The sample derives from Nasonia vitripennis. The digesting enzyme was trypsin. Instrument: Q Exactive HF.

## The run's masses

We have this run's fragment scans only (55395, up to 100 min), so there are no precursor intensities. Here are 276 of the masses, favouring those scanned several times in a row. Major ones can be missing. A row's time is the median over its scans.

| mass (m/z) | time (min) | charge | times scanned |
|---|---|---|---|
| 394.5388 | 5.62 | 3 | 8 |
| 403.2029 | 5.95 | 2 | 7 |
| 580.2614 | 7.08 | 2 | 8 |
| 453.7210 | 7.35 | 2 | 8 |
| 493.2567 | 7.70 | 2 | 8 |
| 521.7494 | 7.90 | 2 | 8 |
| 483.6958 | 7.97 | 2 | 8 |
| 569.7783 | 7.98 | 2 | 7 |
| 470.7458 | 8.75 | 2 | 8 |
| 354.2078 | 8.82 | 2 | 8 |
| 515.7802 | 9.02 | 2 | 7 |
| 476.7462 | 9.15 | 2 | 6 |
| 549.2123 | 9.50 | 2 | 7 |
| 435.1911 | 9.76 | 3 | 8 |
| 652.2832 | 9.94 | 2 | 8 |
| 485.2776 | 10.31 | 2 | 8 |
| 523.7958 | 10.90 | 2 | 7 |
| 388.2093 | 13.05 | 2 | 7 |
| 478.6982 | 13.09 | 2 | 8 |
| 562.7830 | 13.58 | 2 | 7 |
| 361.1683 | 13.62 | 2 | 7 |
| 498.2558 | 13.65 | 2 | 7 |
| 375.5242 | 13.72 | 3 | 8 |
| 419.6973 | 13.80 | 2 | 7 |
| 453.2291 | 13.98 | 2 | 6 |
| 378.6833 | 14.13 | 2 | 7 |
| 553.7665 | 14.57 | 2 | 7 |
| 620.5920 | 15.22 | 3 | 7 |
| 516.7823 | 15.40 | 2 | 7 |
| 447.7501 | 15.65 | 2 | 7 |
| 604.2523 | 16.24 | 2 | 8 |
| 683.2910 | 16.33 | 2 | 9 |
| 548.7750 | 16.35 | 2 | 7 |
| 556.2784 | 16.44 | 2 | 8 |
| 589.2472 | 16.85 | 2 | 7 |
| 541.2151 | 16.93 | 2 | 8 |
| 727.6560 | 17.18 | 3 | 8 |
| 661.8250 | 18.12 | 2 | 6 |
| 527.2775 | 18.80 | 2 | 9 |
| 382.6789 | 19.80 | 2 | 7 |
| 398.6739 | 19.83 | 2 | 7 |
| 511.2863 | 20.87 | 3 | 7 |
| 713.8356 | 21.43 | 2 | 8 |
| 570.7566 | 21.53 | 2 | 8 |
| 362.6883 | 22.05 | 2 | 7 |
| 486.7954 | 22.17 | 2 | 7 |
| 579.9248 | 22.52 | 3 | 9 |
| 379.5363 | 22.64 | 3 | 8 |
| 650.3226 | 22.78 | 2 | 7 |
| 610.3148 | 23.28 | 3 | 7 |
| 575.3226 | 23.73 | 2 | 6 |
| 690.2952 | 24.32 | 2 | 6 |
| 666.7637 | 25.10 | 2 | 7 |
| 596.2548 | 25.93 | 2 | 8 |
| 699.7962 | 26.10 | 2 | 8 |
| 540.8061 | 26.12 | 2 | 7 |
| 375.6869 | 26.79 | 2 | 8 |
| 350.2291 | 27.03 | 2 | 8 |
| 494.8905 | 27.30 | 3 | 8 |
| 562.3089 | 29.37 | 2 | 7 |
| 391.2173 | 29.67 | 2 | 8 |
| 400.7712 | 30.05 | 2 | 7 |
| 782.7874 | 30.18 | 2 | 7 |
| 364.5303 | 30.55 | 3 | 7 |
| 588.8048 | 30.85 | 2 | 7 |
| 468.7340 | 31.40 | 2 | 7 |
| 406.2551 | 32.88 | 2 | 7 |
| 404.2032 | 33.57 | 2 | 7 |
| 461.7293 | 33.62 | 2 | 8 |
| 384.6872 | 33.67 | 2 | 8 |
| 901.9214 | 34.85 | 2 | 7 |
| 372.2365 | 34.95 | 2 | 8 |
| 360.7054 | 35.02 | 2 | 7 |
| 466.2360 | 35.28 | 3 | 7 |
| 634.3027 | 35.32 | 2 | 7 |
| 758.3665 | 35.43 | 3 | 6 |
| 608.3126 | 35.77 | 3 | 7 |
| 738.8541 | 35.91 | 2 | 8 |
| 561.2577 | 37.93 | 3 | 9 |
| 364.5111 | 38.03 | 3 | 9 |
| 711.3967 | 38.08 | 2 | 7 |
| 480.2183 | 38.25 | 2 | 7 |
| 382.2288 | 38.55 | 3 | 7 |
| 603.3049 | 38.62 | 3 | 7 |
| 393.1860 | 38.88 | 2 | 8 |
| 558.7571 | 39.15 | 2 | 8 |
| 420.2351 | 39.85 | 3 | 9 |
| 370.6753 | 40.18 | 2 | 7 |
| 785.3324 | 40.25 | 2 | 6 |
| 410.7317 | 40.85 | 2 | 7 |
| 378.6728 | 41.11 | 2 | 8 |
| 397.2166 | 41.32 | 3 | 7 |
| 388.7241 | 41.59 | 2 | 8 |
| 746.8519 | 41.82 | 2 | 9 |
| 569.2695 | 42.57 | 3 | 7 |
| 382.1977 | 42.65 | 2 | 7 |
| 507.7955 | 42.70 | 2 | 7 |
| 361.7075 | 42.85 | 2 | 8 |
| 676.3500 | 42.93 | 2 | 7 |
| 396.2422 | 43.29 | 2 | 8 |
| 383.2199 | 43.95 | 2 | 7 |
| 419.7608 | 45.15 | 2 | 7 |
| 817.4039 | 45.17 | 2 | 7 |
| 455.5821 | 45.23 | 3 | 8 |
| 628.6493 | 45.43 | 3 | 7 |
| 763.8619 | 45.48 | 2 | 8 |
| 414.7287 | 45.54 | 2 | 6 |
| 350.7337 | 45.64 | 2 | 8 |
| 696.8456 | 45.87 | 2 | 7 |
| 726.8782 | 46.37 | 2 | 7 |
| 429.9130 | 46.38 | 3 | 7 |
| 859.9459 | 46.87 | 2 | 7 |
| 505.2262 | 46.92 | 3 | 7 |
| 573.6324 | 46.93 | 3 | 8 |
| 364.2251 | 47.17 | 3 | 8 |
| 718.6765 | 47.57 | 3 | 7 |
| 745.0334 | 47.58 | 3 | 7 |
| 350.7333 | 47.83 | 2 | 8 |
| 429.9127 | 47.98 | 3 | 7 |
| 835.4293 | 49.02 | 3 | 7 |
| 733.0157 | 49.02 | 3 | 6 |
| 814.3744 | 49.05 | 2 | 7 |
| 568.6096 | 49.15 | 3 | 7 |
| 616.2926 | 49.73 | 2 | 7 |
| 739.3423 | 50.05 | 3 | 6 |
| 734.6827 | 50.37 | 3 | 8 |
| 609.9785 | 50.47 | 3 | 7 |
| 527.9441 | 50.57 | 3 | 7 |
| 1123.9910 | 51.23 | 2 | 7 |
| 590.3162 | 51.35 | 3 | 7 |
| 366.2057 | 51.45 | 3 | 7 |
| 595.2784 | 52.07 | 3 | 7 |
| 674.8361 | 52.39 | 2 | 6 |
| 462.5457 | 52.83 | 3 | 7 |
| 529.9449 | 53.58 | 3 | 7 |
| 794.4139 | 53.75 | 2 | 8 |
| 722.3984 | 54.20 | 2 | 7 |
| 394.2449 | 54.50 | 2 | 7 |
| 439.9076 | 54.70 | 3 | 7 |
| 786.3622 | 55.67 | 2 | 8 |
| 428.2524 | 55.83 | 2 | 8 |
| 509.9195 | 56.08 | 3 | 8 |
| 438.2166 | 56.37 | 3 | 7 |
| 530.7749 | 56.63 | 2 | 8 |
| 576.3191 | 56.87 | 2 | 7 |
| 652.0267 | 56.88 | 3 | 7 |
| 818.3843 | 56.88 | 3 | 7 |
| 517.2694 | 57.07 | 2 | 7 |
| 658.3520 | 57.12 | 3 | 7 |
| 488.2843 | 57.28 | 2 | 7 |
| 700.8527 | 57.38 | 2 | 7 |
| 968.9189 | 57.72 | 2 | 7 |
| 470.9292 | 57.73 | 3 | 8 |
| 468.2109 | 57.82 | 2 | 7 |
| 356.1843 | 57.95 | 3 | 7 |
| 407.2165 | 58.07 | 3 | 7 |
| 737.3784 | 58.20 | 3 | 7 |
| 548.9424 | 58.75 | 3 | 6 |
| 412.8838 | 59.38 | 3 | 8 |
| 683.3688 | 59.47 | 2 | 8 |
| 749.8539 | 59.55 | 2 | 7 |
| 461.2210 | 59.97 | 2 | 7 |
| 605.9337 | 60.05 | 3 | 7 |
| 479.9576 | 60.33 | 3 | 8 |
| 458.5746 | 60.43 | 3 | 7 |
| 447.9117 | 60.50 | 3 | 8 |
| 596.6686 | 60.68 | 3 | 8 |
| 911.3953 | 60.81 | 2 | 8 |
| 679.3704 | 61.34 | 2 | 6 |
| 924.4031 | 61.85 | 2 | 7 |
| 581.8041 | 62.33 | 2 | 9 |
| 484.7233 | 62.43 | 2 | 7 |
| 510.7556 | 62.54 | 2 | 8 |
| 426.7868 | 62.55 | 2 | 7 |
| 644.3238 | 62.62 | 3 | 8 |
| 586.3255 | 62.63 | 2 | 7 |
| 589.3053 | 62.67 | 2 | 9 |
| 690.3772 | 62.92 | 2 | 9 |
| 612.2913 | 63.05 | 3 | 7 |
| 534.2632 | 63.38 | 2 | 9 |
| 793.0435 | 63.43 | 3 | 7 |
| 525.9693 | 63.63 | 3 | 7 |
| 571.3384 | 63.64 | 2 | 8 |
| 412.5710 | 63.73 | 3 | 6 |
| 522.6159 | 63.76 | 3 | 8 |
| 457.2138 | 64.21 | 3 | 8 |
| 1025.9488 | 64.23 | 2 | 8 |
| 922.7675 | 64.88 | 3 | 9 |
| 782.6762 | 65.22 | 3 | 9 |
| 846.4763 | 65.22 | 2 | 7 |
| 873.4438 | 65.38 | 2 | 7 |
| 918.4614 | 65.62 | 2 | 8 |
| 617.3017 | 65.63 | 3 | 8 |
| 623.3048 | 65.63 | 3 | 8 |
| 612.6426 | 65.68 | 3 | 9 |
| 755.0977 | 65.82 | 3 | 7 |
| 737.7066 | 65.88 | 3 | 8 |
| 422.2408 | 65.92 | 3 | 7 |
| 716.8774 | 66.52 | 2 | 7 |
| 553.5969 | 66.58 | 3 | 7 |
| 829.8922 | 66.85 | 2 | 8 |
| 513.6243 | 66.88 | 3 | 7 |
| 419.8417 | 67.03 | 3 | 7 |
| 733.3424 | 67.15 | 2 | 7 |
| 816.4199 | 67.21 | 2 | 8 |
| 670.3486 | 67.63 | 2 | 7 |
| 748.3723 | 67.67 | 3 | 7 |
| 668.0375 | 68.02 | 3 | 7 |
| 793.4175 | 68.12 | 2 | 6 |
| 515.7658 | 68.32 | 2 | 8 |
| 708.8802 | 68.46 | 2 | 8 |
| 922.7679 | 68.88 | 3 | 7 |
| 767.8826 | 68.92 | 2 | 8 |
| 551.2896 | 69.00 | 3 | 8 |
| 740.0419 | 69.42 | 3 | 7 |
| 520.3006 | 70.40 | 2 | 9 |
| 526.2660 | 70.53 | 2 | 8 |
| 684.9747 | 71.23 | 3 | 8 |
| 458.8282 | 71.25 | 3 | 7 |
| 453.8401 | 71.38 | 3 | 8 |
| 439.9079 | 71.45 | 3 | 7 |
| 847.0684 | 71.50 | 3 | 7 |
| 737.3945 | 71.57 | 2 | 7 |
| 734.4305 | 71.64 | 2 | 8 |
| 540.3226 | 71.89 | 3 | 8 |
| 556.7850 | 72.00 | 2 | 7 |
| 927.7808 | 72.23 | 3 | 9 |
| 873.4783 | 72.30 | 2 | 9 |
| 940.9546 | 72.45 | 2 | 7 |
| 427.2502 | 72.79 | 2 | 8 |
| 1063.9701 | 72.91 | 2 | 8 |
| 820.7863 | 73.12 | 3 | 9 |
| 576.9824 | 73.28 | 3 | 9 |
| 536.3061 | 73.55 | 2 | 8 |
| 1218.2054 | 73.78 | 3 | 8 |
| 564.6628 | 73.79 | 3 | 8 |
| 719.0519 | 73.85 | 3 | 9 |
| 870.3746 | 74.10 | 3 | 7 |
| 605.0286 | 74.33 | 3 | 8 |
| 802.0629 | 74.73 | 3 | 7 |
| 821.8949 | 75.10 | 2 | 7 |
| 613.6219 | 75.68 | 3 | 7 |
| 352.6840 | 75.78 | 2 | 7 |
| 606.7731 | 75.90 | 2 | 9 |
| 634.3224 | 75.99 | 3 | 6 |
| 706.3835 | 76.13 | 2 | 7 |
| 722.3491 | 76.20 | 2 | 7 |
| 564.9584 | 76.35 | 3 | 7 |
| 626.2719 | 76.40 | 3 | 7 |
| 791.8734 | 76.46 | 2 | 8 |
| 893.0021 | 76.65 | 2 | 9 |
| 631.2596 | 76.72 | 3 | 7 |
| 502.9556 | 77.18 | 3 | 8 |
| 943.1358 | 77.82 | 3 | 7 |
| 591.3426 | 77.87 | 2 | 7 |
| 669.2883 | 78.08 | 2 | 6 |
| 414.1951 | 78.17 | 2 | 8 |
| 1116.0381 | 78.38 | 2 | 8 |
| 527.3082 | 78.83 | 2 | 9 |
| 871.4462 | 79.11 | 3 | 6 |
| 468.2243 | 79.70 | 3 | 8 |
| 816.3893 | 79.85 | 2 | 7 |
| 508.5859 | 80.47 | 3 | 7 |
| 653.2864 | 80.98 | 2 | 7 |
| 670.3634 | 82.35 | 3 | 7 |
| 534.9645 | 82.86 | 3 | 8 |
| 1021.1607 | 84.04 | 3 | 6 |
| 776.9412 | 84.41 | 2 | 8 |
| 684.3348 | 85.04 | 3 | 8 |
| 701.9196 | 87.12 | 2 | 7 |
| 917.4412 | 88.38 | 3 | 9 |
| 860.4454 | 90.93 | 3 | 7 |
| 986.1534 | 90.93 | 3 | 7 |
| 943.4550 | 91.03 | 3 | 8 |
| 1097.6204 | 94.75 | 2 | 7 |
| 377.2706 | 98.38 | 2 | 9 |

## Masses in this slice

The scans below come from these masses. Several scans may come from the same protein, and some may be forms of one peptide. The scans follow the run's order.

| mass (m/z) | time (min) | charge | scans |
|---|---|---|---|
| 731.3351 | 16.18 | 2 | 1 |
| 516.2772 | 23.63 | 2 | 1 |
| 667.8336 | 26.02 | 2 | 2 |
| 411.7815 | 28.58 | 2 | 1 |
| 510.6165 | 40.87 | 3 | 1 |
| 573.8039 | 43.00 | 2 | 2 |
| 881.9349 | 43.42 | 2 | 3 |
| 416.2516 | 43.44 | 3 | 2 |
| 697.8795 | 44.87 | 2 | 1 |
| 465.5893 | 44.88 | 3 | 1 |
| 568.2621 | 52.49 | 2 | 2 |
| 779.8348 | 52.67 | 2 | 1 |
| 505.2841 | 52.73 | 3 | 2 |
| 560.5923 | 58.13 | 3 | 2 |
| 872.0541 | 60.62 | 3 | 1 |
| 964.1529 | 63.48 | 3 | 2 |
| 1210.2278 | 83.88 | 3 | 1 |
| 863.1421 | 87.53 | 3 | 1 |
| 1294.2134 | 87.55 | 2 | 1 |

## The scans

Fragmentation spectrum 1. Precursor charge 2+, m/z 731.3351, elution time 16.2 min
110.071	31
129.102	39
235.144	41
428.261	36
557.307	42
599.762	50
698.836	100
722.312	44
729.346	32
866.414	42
Putative peptide: YVANM(ox)HGDEPVGR via the M+1 peak
Posterior probability: 90%
Other possibilities: none close
Source protein: Peptidase M14 domain-containing protein (A0A7M7QXF9)
Marked peaks:
698.836: p-CH4SO++
599.762: y11++
722.312: p-NH3++
557.307: y5
866.414: y8
235.144: a2
428.261: y4
729.346: y7
110.071: imm(H)

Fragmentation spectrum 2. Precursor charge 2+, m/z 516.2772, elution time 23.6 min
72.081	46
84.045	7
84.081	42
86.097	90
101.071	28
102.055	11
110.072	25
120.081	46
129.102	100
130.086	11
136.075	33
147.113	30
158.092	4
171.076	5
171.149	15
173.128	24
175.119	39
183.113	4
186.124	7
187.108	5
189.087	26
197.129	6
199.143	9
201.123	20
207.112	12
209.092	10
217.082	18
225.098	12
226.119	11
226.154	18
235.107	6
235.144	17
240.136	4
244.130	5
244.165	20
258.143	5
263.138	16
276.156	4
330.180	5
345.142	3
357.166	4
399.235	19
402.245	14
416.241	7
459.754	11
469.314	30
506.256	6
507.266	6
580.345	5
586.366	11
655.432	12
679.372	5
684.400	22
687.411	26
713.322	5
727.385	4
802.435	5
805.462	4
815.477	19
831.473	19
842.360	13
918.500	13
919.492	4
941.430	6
Putative peptide: SEQTAIQVR
Posterior probability: 99%
Other possibilities: none close
Source protein: Obscurin (A0A7M7QAM3)
Marked peaks:
86.097: imm(L/I)
72.081: imm(V)
175.119: y1
101.071: imm(Q)
189.087: a2
687.411: y6
399.235: y7-H2O++
815.477: y7
217.082: b2
402.245: y3
586.366: y5
102.055: imm(E)
84.045: imm(E-H2O)
507.266: p-H2O++
158.092: y1-NH3
345.142: b3
Further peaks fit a co-eluting peptide: LSFSQPKPK [z=2] - y1 147.113, b2 201.123, y2 244.165, y4 469.314, y6 684.400, y7 831.473, y8 918.500

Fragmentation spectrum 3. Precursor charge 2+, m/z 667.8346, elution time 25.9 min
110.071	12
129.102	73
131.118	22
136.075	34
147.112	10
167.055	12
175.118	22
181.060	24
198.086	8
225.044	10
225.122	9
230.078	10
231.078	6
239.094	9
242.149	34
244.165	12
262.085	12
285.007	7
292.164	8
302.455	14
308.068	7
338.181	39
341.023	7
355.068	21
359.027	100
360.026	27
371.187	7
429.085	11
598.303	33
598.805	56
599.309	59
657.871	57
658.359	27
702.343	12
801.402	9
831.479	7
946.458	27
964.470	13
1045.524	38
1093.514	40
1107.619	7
Putative peptide: IQEYVNSEQPK
Posterior probability: 99%
Other possibilities: none close
Source protein: SKA complex subunit 1 (A0A7M7QW30)
Marked peaks:
129.102: y1-H2O
1093.514: y9
136.075: imm(Y)
242.149: b2
946.458: y8-H2O
964.470: y8
244.165: y2
702.343: y6
147.112: y1
801.402: y7
225.122: b2-NH3
371.187: b3

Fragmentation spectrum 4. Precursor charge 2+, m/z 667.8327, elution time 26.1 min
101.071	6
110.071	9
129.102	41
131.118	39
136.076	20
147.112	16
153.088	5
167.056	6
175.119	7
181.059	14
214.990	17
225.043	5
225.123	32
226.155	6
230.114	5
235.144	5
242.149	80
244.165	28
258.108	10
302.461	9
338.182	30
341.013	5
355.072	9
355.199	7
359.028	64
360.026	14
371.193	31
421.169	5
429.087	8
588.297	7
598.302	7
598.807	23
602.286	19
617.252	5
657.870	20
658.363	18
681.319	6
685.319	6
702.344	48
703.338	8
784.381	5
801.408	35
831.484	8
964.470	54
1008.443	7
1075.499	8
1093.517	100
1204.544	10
The same precursor as scan 3 and at about the same time. Recurring here: scan 3's b2, b3, y1, y2, y6, y7, y8 and y9.
Putative peptide: IQEYVNSEQPK
Posterior probability: 99%
Other possibilities: none close
Source protein: SKA complex subunit 1 (A0A7M7QW30)
Marked peaks:
1093.517: y9
242.149: b2
964.470: y8
702.344: y6
129.102: y1-H2O
801.408: y7
225.123: b2-NH3
371.193: b3
244.165: y2
136.076: imm(Y)
602.286: y10-H2O++
147.112: y1
1204.544: y10-NH3
258.108: internal-QE
1075.499: y9-H2O
355.199: y3-NH3
588.297: y5
685.319: y6-NH3
101.071: imm(Q)
226.155: y2-H2O
784.381: y7-NH3
230.114: internal-QE-CO
421.169: internal-QEY

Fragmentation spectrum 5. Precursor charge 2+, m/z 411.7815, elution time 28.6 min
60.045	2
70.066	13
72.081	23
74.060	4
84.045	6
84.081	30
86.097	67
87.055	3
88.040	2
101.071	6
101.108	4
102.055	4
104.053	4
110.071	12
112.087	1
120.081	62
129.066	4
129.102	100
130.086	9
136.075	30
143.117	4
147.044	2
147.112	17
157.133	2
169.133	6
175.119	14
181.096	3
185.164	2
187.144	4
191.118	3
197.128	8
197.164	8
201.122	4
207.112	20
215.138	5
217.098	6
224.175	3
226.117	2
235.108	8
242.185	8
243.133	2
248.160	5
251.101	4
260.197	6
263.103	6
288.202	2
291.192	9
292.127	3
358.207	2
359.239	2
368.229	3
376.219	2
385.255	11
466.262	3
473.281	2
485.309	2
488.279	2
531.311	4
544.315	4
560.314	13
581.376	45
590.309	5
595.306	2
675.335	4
Putative peptide: KIPVPIR
Posterior probability: 85%
Other possibilities: none close
Source protein: protein-synthesizing GTPase (100123987, A0A7M7G8F3)
Marked peaks:
86.097: imm(L/I)
581.376: y5
84.081: imm(K-NH3)
72.081: imm(V)
175.119: y1
70.066: imm(P)
385.255: y3
291.192: y5++
242.185: b2
101.108: a1
224.175: b2-H2O
368.229: y3-NH3
288.202: y2
112.087: imm(R-NH3)

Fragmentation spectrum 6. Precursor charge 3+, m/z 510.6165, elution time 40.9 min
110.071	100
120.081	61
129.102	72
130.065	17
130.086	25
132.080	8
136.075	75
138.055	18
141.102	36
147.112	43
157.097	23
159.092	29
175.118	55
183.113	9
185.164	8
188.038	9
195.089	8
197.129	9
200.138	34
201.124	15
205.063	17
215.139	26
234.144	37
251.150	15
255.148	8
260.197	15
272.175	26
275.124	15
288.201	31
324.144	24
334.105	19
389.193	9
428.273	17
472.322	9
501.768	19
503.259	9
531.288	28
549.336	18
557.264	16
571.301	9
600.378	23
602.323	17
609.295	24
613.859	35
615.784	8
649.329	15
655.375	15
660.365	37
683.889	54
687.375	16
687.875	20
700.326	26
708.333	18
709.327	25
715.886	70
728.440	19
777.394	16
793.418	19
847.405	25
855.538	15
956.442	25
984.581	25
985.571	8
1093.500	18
Putative peptide: VGM(ox)EIEVRPGLVSK
Posterior probability: 99%
Other possibilities: none close
Source protein: protein-synthesizing GTPase (100123987, A0A7M7G8F3)
Marked peaks:
129.102: a2
715.886: y13++
683.889: y13-CH4SO++
147.112: y1
234.144: y2
613.859: y11++
215.139: y4-NH3++
130.086: y1-NH3
984.581: y9
157.097: b2
687.875: y12++ 13C
334.105: internal-GM(ox)E
549.336: y10++
428.273: y8++
687.375: y12++
655.375: y12-CH4SO++
855.538: y8

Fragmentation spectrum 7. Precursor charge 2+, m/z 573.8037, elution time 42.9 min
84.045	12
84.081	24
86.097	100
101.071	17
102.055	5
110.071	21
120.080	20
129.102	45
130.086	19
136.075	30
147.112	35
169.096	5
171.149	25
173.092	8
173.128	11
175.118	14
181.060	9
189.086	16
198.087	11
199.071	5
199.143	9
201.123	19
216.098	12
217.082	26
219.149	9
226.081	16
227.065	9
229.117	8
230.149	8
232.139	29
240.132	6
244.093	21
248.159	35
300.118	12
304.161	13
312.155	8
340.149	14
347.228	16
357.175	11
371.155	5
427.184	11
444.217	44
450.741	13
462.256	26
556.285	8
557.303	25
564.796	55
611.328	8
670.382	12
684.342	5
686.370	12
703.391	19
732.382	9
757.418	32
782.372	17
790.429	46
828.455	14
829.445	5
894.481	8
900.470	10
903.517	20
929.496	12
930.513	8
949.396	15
Putative peptide: QDLSQLDVTK
Posterior probability: 99%
Other possibilities: none close
Source protein: protein-synthesizing GTPase (100123987, A0A7M7G8F3)
Marked peaks:
86.097: imm(L/I)
564.796: p-H2O++
790.429: y7
129.102: y1-H2O
444.217: b4
147.112: y1
248.159: y2
462.256: y4
84.081: imm(K-NH3)
244.093: b2
903.517: y8
703.391: y6
130.086: y1-NH3
201.123: internal-LS
101.071: a1
782.372: b7-H2O
226.081: b2-H2O
347.228: y3
340.149: b3-NH3
686.370: y6-NH3
216.098: a2
84.045: imm(Q-NH3)
427.184: b4-NH3
357.175: b3
173.128: internal-LS-CO
227.065: b2-NH3
229.117: internal-DL
230.149: y2-H2O

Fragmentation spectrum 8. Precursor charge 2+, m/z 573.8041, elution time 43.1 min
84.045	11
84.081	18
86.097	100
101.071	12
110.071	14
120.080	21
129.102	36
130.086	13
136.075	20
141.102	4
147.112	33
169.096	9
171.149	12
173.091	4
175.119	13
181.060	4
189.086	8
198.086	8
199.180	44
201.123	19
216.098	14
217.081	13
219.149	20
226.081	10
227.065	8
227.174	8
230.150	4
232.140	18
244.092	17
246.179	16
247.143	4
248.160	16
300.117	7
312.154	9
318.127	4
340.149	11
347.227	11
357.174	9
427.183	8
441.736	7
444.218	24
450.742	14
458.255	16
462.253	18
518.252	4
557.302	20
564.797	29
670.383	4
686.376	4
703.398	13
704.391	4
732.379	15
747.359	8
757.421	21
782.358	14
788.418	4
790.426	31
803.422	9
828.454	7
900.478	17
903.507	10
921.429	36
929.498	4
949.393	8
The same precursor as scan 7 and at about the same time. Shared peaks include that scan's b3, y1, y2, y3, y4, y6, y7 and y8.
Putative peptide: QDLSQLDVTK
Posterior probability: 99%
Other possibilities: none close
Source protein: protein-synthesizing GTPase (100123987, A0A7M7G8F3)
Marked peaks:
86.097: imm(L/I)
129.102: y1-H2O
147.112: y1
790.426: y7
564.797: p-H2O++
201.123: internal-LS
462.253: y4
84.081: imm(K-NH3)
244.092: b2
248.160: y2
782.358: b7-H2O
216.098: a2
130.086: y1-NH3
703.398: y6
101.071: a1
84.045: imm(Q-NH3)
340.149: b3-NH3
347.227: y3
903.507: y8
226.081: b2-H2O
357.174: b3
427.183: b4-NH3
227.065: b2-NH3
230.150: y2-H2O
686.376: y6-NH3

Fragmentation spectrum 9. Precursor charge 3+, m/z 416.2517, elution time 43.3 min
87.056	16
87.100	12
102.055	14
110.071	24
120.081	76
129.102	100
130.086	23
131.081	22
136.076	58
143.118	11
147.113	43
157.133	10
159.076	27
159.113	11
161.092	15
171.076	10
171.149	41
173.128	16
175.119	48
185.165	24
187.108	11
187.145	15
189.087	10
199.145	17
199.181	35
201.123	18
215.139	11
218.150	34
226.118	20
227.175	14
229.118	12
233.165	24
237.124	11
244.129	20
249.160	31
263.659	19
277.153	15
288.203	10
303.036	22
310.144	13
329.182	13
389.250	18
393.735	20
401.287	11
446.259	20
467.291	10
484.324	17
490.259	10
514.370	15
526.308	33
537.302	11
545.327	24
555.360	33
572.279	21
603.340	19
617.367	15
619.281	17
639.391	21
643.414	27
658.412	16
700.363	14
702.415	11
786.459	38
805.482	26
Putative peptide: VVDKFIVVEAK
Posterior probability: 99%
Other possibilities: none close
Source protein: SHSP domain-containing protein (A0A7M7GC50)
Marked peaks:
129.102: y1-H2O
120.081: imm(F)
147.113: y1
171.149: a2
218.150: y2
805.482: y7
545.327: y5
130.086: y1-NH3
446.259: y4
201.123: y2-NH3
199.145: b2
658.412: y6
102.055: imm(E)
329.182: y3-H2O
702.415: b6
467.291: y8++
Further peaks fit a co-eluting peptide: TGNSVFLHITR [z=3] - b2 159.076, y1 175.119, y3 389.250, y4 526.308, y5 639.391, y6 786.459

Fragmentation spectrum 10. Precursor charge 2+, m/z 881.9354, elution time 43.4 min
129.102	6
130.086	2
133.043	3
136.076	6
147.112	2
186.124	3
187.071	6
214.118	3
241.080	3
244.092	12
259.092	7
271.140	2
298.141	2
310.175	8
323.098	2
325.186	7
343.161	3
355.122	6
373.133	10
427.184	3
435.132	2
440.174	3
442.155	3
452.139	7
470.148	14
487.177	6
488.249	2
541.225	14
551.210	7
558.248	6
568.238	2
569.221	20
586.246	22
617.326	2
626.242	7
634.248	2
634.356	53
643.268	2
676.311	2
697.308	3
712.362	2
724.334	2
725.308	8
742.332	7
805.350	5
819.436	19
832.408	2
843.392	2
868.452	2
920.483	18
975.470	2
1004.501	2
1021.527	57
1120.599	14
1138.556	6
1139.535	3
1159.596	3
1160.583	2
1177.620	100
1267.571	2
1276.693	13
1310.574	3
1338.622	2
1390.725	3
Putative peptide: GGEENVGVTTGQPNLYK
Posterior probability: 99%
Other possibilities: none close
Source protein: protein-synthesizing GTPase (100123987, A0A7M7G8F3)
Marked peaks:
1177.620: y11
1021.527: y9
634.356: y5
586.246: b6
569.221: b6-NH3
819.436: y7
920.483: y8
470.148: b5-NH3
1120.599: y10
1276.693: y12
244.092: b3
373.133: b4
310.175: y2
725.308: b8-NH3
742.332: b8
626.242: b7-NH3
259.092: internal-EE
325.186: internal-PNL
136.076: imm(Y)
558.248: a6
487.177: b5
355.122: b4-H2O
187.071: internal-GE
129.102: y1-H2O
214.118: internal-NV
343.161: internal-ENV
1390.725: y13
186.124: internal-NV-CO
1159.596: y11-H2O
241.080: internal-EE-H2O
724.334: b8-H2O
1160.583: y11-NH3
130.086: y1-NH3
271.140: internal-NVG
568.238: b6-H2O
617.326: y5-NH3
147.112: y1
1004.501: y9-NH3
643.268: b7
488.249: internal-PNLY
843.392: b9

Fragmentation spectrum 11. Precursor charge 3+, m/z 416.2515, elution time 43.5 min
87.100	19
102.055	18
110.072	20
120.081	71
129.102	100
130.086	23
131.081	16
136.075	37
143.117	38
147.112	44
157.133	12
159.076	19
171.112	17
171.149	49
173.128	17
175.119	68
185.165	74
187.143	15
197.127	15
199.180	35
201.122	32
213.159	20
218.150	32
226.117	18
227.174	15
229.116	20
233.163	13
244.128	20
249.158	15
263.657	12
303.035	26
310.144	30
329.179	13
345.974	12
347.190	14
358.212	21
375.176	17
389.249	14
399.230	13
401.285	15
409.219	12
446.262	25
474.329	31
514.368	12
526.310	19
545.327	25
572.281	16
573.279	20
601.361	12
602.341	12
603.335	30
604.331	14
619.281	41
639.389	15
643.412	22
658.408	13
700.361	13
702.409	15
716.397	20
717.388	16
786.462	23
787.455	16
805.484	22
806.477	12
Same precursor as scan 9 and at about the same time. Shared peaks include that scan's b6, y1, y2, y4, y5, y6 and y7.
Putative peptide: VVDKFIVVEAK
Posterior probability: 99%
Other possibilities: none close
Source protein: SHSP domain-containing protein (A0A7M7GC50)
Marked peaks:
129.102: y1-H2O
120.081: imm(F)
171.149: a2
147.112: y1
218.150: y2
201.122: y2-NH3
545.327: y5
446.262: y4
130.086: y1-NH3
805.484: y7
102.055: imm(E)
702.409: b6
347.190: y3
658.408: y6
329.179: y3-H2O
Further peaks fit a co-eluting peptide: TGNSVFLHITR [z=3] - b2 159.076, y1 175.119, y3 389.249, y4 526.310, y5 639.389, y6 786.462

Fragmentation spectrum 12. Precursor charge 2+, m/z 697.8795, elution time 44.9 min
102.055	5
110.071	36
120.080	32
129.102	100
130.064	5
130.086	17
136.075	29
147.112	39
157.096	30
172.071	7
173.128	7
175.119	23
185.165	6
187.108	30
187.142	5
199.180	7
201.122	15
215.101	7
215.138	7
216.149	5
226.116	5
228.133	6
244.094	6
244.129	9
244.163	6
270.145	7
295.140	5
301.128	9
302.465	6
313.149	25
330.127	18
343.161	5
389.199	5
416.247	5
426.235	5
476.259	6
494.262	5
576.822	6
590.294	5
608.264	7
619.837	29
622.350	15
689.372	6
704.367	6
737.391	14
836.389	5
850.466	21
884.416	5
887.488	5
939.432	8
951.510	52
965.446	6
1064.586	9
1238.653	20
Putative peptide: GVSSITLDKEAFK
Posterior probability: 99%
Other possibilities: none close
Source protein: SHSP domain-containing protein (A0A7M7GC50)
Marked peaks:
129.102: a2
951.510: y8
147.112: y1
120.080: imm(F)
157.096: b2
187.108: internal-VS
619.837: y11++
313.149: b4-H2O
850.466: y7
1238.653: y11
130.086: y1-NH3
622.350: y5
201.122: internal-SI
737.391: y6
1064.586: y9
244.129: b3
173.128: internal-SI-CO
215.138: internal-IT
689.372: p-NH3++
476.259: y8++
494.262: y4
226.116: b3-H2O
102.055: imm(E)
426.235: b5-H2O
187.142: internal-IT-CO
389.199: internal-SSIT

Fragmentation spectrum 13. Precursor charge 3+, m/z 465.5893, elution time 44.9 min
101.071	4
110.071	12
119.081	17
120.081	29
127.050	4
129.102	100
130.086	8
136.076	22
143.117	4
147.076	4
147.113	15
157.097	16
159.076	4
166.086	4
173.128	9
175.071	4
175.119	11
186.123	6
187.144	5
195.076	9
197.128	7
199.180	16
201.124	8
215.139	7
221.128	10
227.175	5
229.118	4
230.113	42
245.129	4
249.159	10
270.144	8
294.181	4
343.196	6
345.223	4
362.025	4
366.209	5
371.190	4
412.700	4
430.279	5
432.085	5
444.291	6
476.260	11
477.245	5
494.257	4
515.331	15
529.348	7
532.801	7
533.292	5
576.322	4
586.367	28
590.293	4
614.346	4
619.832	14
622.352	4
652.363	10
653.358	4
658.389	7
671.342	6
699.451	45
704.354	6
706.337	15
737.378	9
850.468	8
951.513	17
Same neutral mass as scan 12, at another charge and at about the same time. Shared peaks include scan 12's y1, y4, y5, y6, y7, y8, y8++ and y11++.
Putative peptide: GVSSITLDKEAFK
Posterior probability: 99%
Other possibilities: none close
Source protein: SHSP domain-containing protein (A0A7M7GC50)
Marked peaks:
129.102: a2
120.081: imm(F)
951.513: y8
157.097: b2
147.113: y1
619.832: y11++
476.260: y8++
737.378: y6
130.086: y1-NH3
850.468: y7
532.801: y9++
622.352: y5
494.257: y4
294.181: y2
576.322: y10++
Further peaks fit a co-eluting peptide: TQLAAVIGR [z=2] - y1 175.119, b2 230.113, b3 343.196, y3 345.223, y4 444.291, y5 515.331, y6 586.367, y7 699.451

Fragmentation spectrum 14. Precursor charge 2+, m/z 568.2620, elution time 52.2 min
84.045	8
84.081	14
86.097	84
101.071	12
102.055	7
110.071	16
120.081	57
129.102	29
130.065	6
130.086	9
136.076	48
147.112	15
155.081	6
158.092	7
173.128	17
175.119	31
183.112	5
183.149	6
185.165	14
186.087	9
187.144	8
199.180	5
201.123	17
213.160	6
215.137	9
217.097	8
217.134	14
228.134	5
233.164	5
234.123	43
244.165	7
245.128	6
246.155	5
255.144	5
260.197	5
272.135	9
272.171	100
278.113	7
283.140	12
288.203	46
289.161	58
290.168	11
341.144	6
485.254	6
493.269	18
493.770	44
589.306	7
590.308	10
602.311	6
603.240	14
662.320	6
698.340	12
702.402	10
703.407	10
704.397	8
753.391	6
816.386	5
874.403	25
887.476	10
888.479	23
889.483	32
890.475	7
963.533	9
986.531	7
Putative peptide: NFPDQFDPR
Posterior probability: 98%
Other possibilities: none close
Source protein: Peptidase M14 domain-containing protein (A0A7M7QXF9)
Marked peaks:
272.171: y2
120.081: imm(F)
234.123: a2
175.119: y1
874.403: y7
603.240: internal-PDQFD
101.071: imm(Q)
84.045: imm(Q-NH3)
158.092: y1-NH3
341.144: internal-PDQ
662.320: y5
255.144: y2-NH3

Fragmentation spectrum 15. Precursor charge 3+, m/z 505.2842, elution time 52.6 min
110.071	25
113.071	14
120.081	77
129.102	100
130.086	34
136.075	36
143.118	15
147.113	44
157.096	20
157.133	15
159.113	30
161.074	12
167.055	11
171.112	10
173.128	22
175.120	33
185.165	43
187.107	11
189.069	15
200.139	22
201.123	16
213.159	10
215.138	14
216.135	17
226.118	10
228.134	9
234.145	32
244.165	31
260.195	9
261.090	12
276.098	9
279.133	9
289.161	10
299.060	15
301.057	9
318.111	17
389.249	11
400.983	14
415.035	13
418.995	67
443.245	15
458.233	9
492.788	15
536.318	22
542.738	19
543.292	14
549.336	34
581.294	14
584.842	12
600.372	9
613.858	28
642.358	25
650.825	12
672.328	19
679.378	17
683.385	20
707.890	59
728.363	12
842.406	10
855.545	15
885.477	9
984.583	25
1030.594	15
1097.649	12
Relative to scan 6, this peptide measures about 16.00 Da lighter. Shared peaks include that scan's b2, y1, y2, y8, y9, y10++ and y11++. Moved by the same mass, divided by the ion's charge: scan 6's y12++ to 679.378, y13++ to 707.890.
Putative peptide: VGMEIEVRPGLVSK
Posterior probability: 99%
Other possibilities: none close
Source protein: protein-synthesizing GTPase (100123987, A0A7M7G8F3)
Marked peaks:
129.102: a2
707.890: y13++
147.113: y1
549.336: y10++
130.086: y1-NH3
234.145: y2
613.858: y11++
984.583: y9
157.096: b2
679.378: y12++
318.111: internal-GME
216.135: y2-H2O
855.545: y8
492.788: y9++
215.138: y4-NH3++
600.372: y6

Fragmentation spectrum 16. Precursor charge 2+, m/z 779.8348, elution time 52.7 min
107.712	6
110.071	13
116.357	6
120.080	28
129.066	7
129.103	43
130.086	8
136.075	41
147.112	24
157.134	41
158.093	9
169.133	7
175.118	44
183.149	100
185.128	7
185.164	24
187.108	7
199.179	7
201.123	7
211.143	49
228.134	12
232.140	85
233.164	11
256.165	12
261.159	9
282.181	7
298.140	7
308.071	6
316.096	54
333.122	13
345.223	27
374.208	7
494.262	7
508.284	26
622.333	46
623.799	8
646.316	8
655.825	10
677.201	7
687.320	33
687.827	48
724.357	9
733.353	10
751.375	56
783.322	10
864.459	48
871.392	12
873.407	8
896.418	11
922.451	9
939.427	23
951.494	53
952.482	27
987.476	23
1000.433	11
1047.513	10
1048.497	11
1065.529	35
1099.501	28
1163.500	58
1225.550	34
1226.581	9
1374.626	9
Putative peptide: EGM(ox)C(cam)NSLENYIGR
Posterior probability: 99%
Other possibilities: none close
Source protein: Peptidase M14 domain-containing protein (A0A7M7QXF9)
Marked peaks:
232.140: y2
751.375: y6
316.096: b3-H2O
951.494: y8
864.459: y7
622.333: y5
175.118: y1
136.075: imm(Y)
1065.529: y9
1225.550: y10
345.223: y3
508.284: y4
1048.497: y9-NH3
733.353: y6-H2O
1047.513: y9-H2O
158.093: y1-NH3
677.201: b6-H2O
201.123: internal-SL
308.071: internal-M(ox)C(cam)
Further peaks fit a co-eluting peptide: ALPIYEM(ox)AQNTYK [z=2] - y1 147.112, b2 185.128, b3 282.181, y6 724.357, y7 871.392, y8 1000.433, y9 1163.500

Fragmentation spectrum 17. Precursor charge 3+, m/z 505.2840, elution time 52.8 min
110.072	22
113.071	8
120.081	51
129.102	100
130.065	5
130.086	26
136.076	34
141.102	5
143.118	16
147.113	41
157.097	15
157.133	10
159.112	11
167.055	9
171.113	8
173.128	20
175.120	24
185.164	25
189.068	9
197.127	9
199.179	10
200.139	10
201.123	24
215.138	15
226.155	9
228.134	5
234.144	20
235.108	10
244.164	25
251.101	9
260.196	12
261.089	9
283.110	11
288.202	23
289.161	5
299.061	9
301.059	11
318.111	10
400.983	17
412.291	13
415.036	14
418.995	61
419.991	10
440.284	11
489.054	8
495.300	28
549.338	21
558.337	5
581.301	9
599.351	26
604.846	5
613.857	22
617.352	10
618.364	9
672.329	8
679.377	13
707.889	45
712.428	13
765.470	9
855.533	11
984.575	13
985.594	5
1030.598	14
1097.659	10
Same precursor as scan 15 and at about the same time. The peaks in common include scan 15's y1, y2, y8, y9, y10++, y11++, y12++ and y13++.
Putative peptide: VGMEIEVRPGLVSK
Posterior probability: 99%
Other possibilities: none close
Source protein: protein-synthesizing GTPase (100123987, A0A7M7G8F3)
Marked peaks:
129.102: a2
707.889: y13++
147.113: y1
130.086: y1-NH3
613.857: y11++
549.338: y10++
234.144: y2
215.138: y4-NH3++
157.097: b2
679.377: y12++
984.575: y9
855.533: y8
1097.659: y10
318.111: internal-GME
604.846: y11-H2O++

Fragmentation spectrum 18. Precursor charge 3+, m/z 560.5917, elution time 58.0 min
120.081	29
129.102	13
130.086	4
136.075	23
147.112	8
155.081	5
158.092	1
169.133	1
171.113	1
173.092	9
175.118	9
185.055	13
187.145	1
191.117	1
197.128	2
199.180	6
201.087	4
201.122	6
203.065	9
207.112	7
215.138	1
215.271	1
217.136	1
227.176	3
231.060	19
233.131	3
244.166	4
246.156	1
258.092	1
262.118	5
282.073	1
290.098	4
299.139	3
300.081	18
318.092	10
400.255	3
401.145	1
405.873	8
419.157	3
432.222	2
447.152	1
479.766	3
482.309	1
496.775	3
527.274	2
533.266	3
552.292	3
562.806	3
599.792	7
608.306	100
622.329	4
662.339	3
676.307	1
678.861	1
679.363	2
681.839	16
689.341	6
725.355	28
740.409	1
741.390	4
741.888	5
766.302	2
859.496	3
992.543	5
Putative peptide: DDSFPC(cam)LRPIC(cam)SGR
Posterior probability: 90%
Other possibilities: none close
Source protein: protein-synthesizing GTPase (100123987, A0A7M7G8F3)
Marked peaks:
608.306: y10++
120.081: imm(F)
725.355: y12++
231.060: b2
300.081: b3-H2O
681.839: y11++
318.092: b3
175.118: y1
203.065: a2
599.792: y10-NH3++
689.341: y6
290.098: a3
479.766: y8++
527.274: internal-PC(cam)LR
447.152: b4-H2O
158.092: y1-NH3
258.092: internal-PC(cam)

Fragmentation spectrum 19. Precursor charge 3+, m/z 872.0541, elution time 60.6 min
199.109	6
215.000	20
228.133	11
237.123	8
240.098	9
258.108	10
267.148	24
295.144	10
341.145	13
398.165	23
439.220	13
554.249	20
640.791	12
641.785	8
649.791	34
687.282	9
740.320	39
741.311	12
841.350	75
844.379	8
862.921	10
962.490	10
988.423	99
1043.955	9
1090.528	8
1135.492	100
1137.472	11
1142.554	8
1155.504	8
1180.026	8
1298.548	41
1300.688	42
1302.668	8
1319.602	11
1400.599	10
Putative peptide: EQTGLGKEEENTYFFTGEDYEK
Posterior probability: 90%
Other possibilities: none close
Source protein: SKA complex subunit 1 (A0A7M7QW30)
Marked peaks:
1135.492: y9
988.423: y8
841.350: y7
1298.548: y10
740.320: y6
649.791: y10++
267.148: internal-FF-CO
398.165: b4-H2O
554.249: y4
439.220: y3
341.145: b3-H2O
228.133: internal-GLG
258.108: b2
295.144: internal-FF
240.098: b2-H2O

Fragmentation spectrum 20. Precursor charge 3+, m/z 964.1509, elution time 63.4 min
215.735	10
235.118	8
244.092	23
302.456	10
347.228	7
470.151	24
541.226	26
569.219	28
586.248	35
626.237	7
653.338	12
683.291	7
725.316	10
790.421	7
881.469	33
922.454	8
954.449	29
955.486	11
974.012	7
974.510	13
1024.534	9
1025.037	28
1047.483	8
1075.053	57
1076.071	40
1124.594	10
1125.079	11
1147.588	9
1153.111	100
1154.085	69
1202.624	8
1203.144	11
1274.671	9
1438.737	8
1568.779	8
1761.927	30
Compared with scan 10, this peptide measures about 1127.57 Da heavier. Shared peaks include scan 10's b3 and b6. Moved by the same mass: scan 10's y1 to 1274.671 (y11 here), y5 to 1761.927 (y15 here).
Putative peptide: GGEENVGVTTGQPNLYKQDLSQLDVTK
Posterior probability: 90%
Other possibilities: none close
Source protein: protein-synthesizing GTPase (100123987, A0A7M7G8F3)
Marked peaks:
1153.111: y21++
1075.053: y19++
586.248: b6
881.469: y15++
1761.927: y15
569.219: b6-NH3
470.151: b5-NH3
244.092: b3
974.510: y17++ 13C
1124.594: y20++
725.316: b8-NH3
1274.671: y11
1024.534: y18++
1202.624: y22++
347.228: y3
790.421: y7
974.012: y17++
626.237: b7-NH3

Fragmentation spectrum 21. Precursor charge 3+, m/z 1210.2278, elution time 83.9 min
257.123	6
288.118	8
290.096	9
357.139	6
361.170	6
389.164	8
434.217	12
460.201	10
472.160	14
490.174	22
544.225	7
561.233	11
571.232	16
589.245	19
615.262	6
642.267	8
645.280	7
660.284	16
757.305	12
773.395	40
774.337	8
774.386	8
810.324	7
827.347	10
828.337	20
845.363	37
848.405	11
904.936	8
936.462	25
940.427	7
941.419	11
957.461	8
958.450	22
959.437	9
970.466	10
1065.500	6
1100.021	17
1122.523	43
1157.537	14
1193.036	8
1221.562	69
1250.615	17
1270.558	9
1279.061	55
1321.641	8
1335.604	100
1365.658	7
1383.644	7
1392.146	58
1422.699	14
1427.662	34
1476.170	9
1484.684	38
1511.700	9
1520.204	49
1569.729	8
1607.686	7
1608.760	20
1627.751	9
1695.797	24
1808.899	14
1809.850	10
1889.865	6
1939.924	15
Putative peptide: unidentified

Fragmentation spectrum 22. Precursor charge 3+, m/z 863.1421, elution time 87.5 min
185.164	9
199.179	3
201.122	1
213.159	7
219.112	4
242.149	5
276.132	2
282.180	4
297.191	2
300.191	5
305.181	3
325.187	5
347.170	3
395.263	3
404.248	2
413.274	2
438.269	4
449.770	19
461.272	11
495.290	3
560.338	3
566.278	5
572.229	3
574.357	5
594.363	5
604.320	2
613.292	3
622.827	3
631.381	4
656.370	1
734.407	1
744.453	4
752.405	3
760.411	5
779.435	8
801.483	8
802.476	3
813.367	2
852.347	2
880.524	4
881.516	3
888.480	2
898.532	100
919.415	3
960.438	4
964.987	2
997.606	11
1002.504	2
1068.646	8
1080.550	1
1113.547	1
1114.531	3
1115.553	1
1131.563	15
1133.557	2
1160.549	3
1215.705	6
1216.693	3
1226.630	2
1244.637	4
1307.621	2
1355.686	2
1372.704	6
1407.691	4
Putative peptide: IVSLFAEQNELQFAVPGGLIGVGTK
Posterior probability: 99%
Other possibilities: none close
Source protein: protein-synthesizing GTPase (100123987, A0A7M7G8F3)
Marked peaks:
898.532: y10
449.770: y10++
1131.563: b10
997.606: y11
461.272: y5
185.164: a2
801.483: y9
1068.646: y12
213.159: b2
1215.705: y13
1372.704: b12
760.411: b7
242.149: internal-LQ
300.191: b3
325.187: internal-AVPG
574.357: y6
1244.637: b11
880.524: y10-H2O
282.180: b3-H2O
631.381: b6
438.269: internal-PGGLI
744.453: y8
219.112: internal-FA
395.263: b4-H2O
560.338: b5
495.290: internal-PGGLIG
305.181: y3
347.170: internal-QFA
1114.531: b10-NH3
881.516: y10-NH3
404.248: y4
276.132: internal-QF
1355.686: b12-NH3
888.480: b8
1226.630: b11-H2O
413.274: b4
201.122: internal-SL
1113.547: b10-H2O

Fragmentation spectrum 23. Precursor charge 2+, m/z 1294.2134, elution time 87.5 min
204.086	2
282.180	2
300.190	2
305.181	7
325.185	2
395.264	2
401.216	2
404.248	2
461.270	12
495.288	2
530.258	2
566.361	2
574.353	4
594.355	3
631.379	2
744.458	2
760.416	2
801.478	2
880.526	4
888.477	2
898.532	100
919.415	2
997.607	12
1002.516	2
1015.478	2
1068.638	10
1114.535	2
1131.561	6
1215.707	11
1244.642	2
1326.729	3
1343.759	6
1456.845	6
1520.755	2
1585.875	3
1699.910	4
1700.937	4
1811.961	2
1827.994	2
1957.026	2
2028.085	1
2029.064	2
Same neutral mass as scan 22, at another charge and at about the same time. Shared peaks include that scan's y5, y6, y8, y9, y10, y11, y12 and y13.
Putative peptide: IVSLFAEQNELQFAVPGGLIGVGTK
Posterior probability: 99%
Other possibilities: none close
Source protein: protein-synthesizing GTPase (100123987, A0A7M7G8F3)
Marked peaks:
898.532: y10
461.270: y5
997.607: y11
1215.707: y13
1068.638: y12
305.181: y3
1131.561: b10
1456.845: y15
1343.759: y14
574.353: y6
880.526: y10-H2O
1585.875: y16
1326.729: y14-NH3
1244.642: b11
1957.026: y19
1002.516: b9
300.190: b3
888.477: b8
404.248: y4
1827.994: y18
760.416: b7
744.458: y8
282.180: b3-H2O
395.264: b4-H2O
325.185: internal-AVPG
801.478: y9
495.288: internal-PGGLIG
1114.535: b10-NH3
631.379: b6
2028.085: y20

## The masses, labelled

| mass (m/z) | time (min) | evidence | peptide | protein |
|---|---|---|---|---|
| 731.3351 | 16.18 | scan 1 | YVANM(ox)HGDEPVGR via the M+1 peak | Peptidase M14 domain-containing protein (A0A7M7QXF9) |
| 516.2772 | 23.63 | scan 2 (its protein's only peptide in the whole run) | SEQTAIQVR | Obscurin (A0A7M7QAM3) (rests on one peptide) |
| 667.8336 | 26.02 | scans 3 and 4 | IQEYVNSEQPK | SKA complex subunit 1 (A0A7M7QW30) |
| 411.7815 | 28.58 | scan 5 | KIPVPIR | protein-synthesizing GTPase (A0A7M7G8F3) |
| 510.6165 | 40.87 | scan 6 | VGM(ox)EIEVRPGLVSK | protein-synthesizing GTPase (A0A7M7G8F3) |
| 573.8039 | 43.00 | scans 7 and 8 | QDLSQLDVTK | protein-synthesizing GTPase (A0A7M7G8F3) |
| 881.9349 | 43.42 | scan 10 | GGEENVGVTTGQPNLYK | protein-synthesizing GTPase (A0A7M7G8F3) |
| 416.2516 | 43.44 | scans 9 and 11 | VVDKFIVVEAK | SHSP domain-containing protein (A0A7M7GC50) |
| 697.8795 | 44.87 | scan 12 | GVSSITLDKEAFK | SHSP domain-containing protein (A0A7M7GC50) |
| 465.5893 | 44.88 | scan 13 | GVSSITLDKEAFK | SHSP domain-containing protein (A0A7M7GC50) |
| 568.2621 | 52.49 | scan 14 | NFPDQFDPR | Peptidase M14 domain-containing protein (A0A7M7QXF9) |
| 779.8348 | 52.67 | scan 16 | EGM(ox)C(cam)NSLENYIGR | Peptidase M14 domain-containing protein (A0A7M7QXF9) |
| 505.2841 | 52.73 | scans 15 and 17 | VGMEIEVRPGLVSK | protein-synthesizing GTPase (A0A7M7G8F3) |
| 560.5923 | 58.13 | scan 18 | DDSFPC(cam)LRPIC(cam)SGR | protein-synthesizing GTPase (A0A7M7G8F3) |
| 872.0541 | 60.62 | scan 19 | EQTGLGKEEENTYFFTGEDYEK | SKA complex subunit 1 (A0A7M7QW30) |
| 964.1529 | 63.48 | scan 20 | GGEENVGVTTGQPNLYKQDLSQLDVTK | protein-synthesizing GTPase (A0A7M7G8F3) |
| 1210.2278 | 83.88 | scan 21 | unassigned | - |
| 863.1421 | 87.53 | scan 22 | IVSLFAEQNELQFAVPGGLIGVGTK | protein-synthesizing GTPase (A0A7M7G8F3) |
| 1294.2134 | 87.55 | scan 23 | IVSLFAEQNELQFAVPGGLIGVGTK | protein-synthesizing GTPase (A0A7M7G8F3) |

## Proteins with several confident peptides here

- Scans 1, 14 and 16: 3 peptides of Peptidase M14 domain-containing protein (A0A7M7QXF9). These scans cover residues 91-103, 148-160 and 171-179 of its 1668 residues.
- Scans 3, 4 and 19: 2 peptides of SKA complex subunit 1 (A0A7M7QW30). These scans cover residues 94-104 and 221-242 of its 282 residues.
- Scans 5, 6, 7, 8, 10, 15, 17, 18, 20, 22 and 23: 7 peptides of protein-synthesizing GTPase (100123987, A0A7M7G8F3). These scans cover residues 2-28, 111-124, 243-249, 291-304 and 319-343 of its 473 residues.
- Scans 9, 11, 12 and 13: 2 peptides of SHSP domain-containing protein (A0A7M7GC50). These scans cover residues 68-80 and 97-107 of its 210 residues.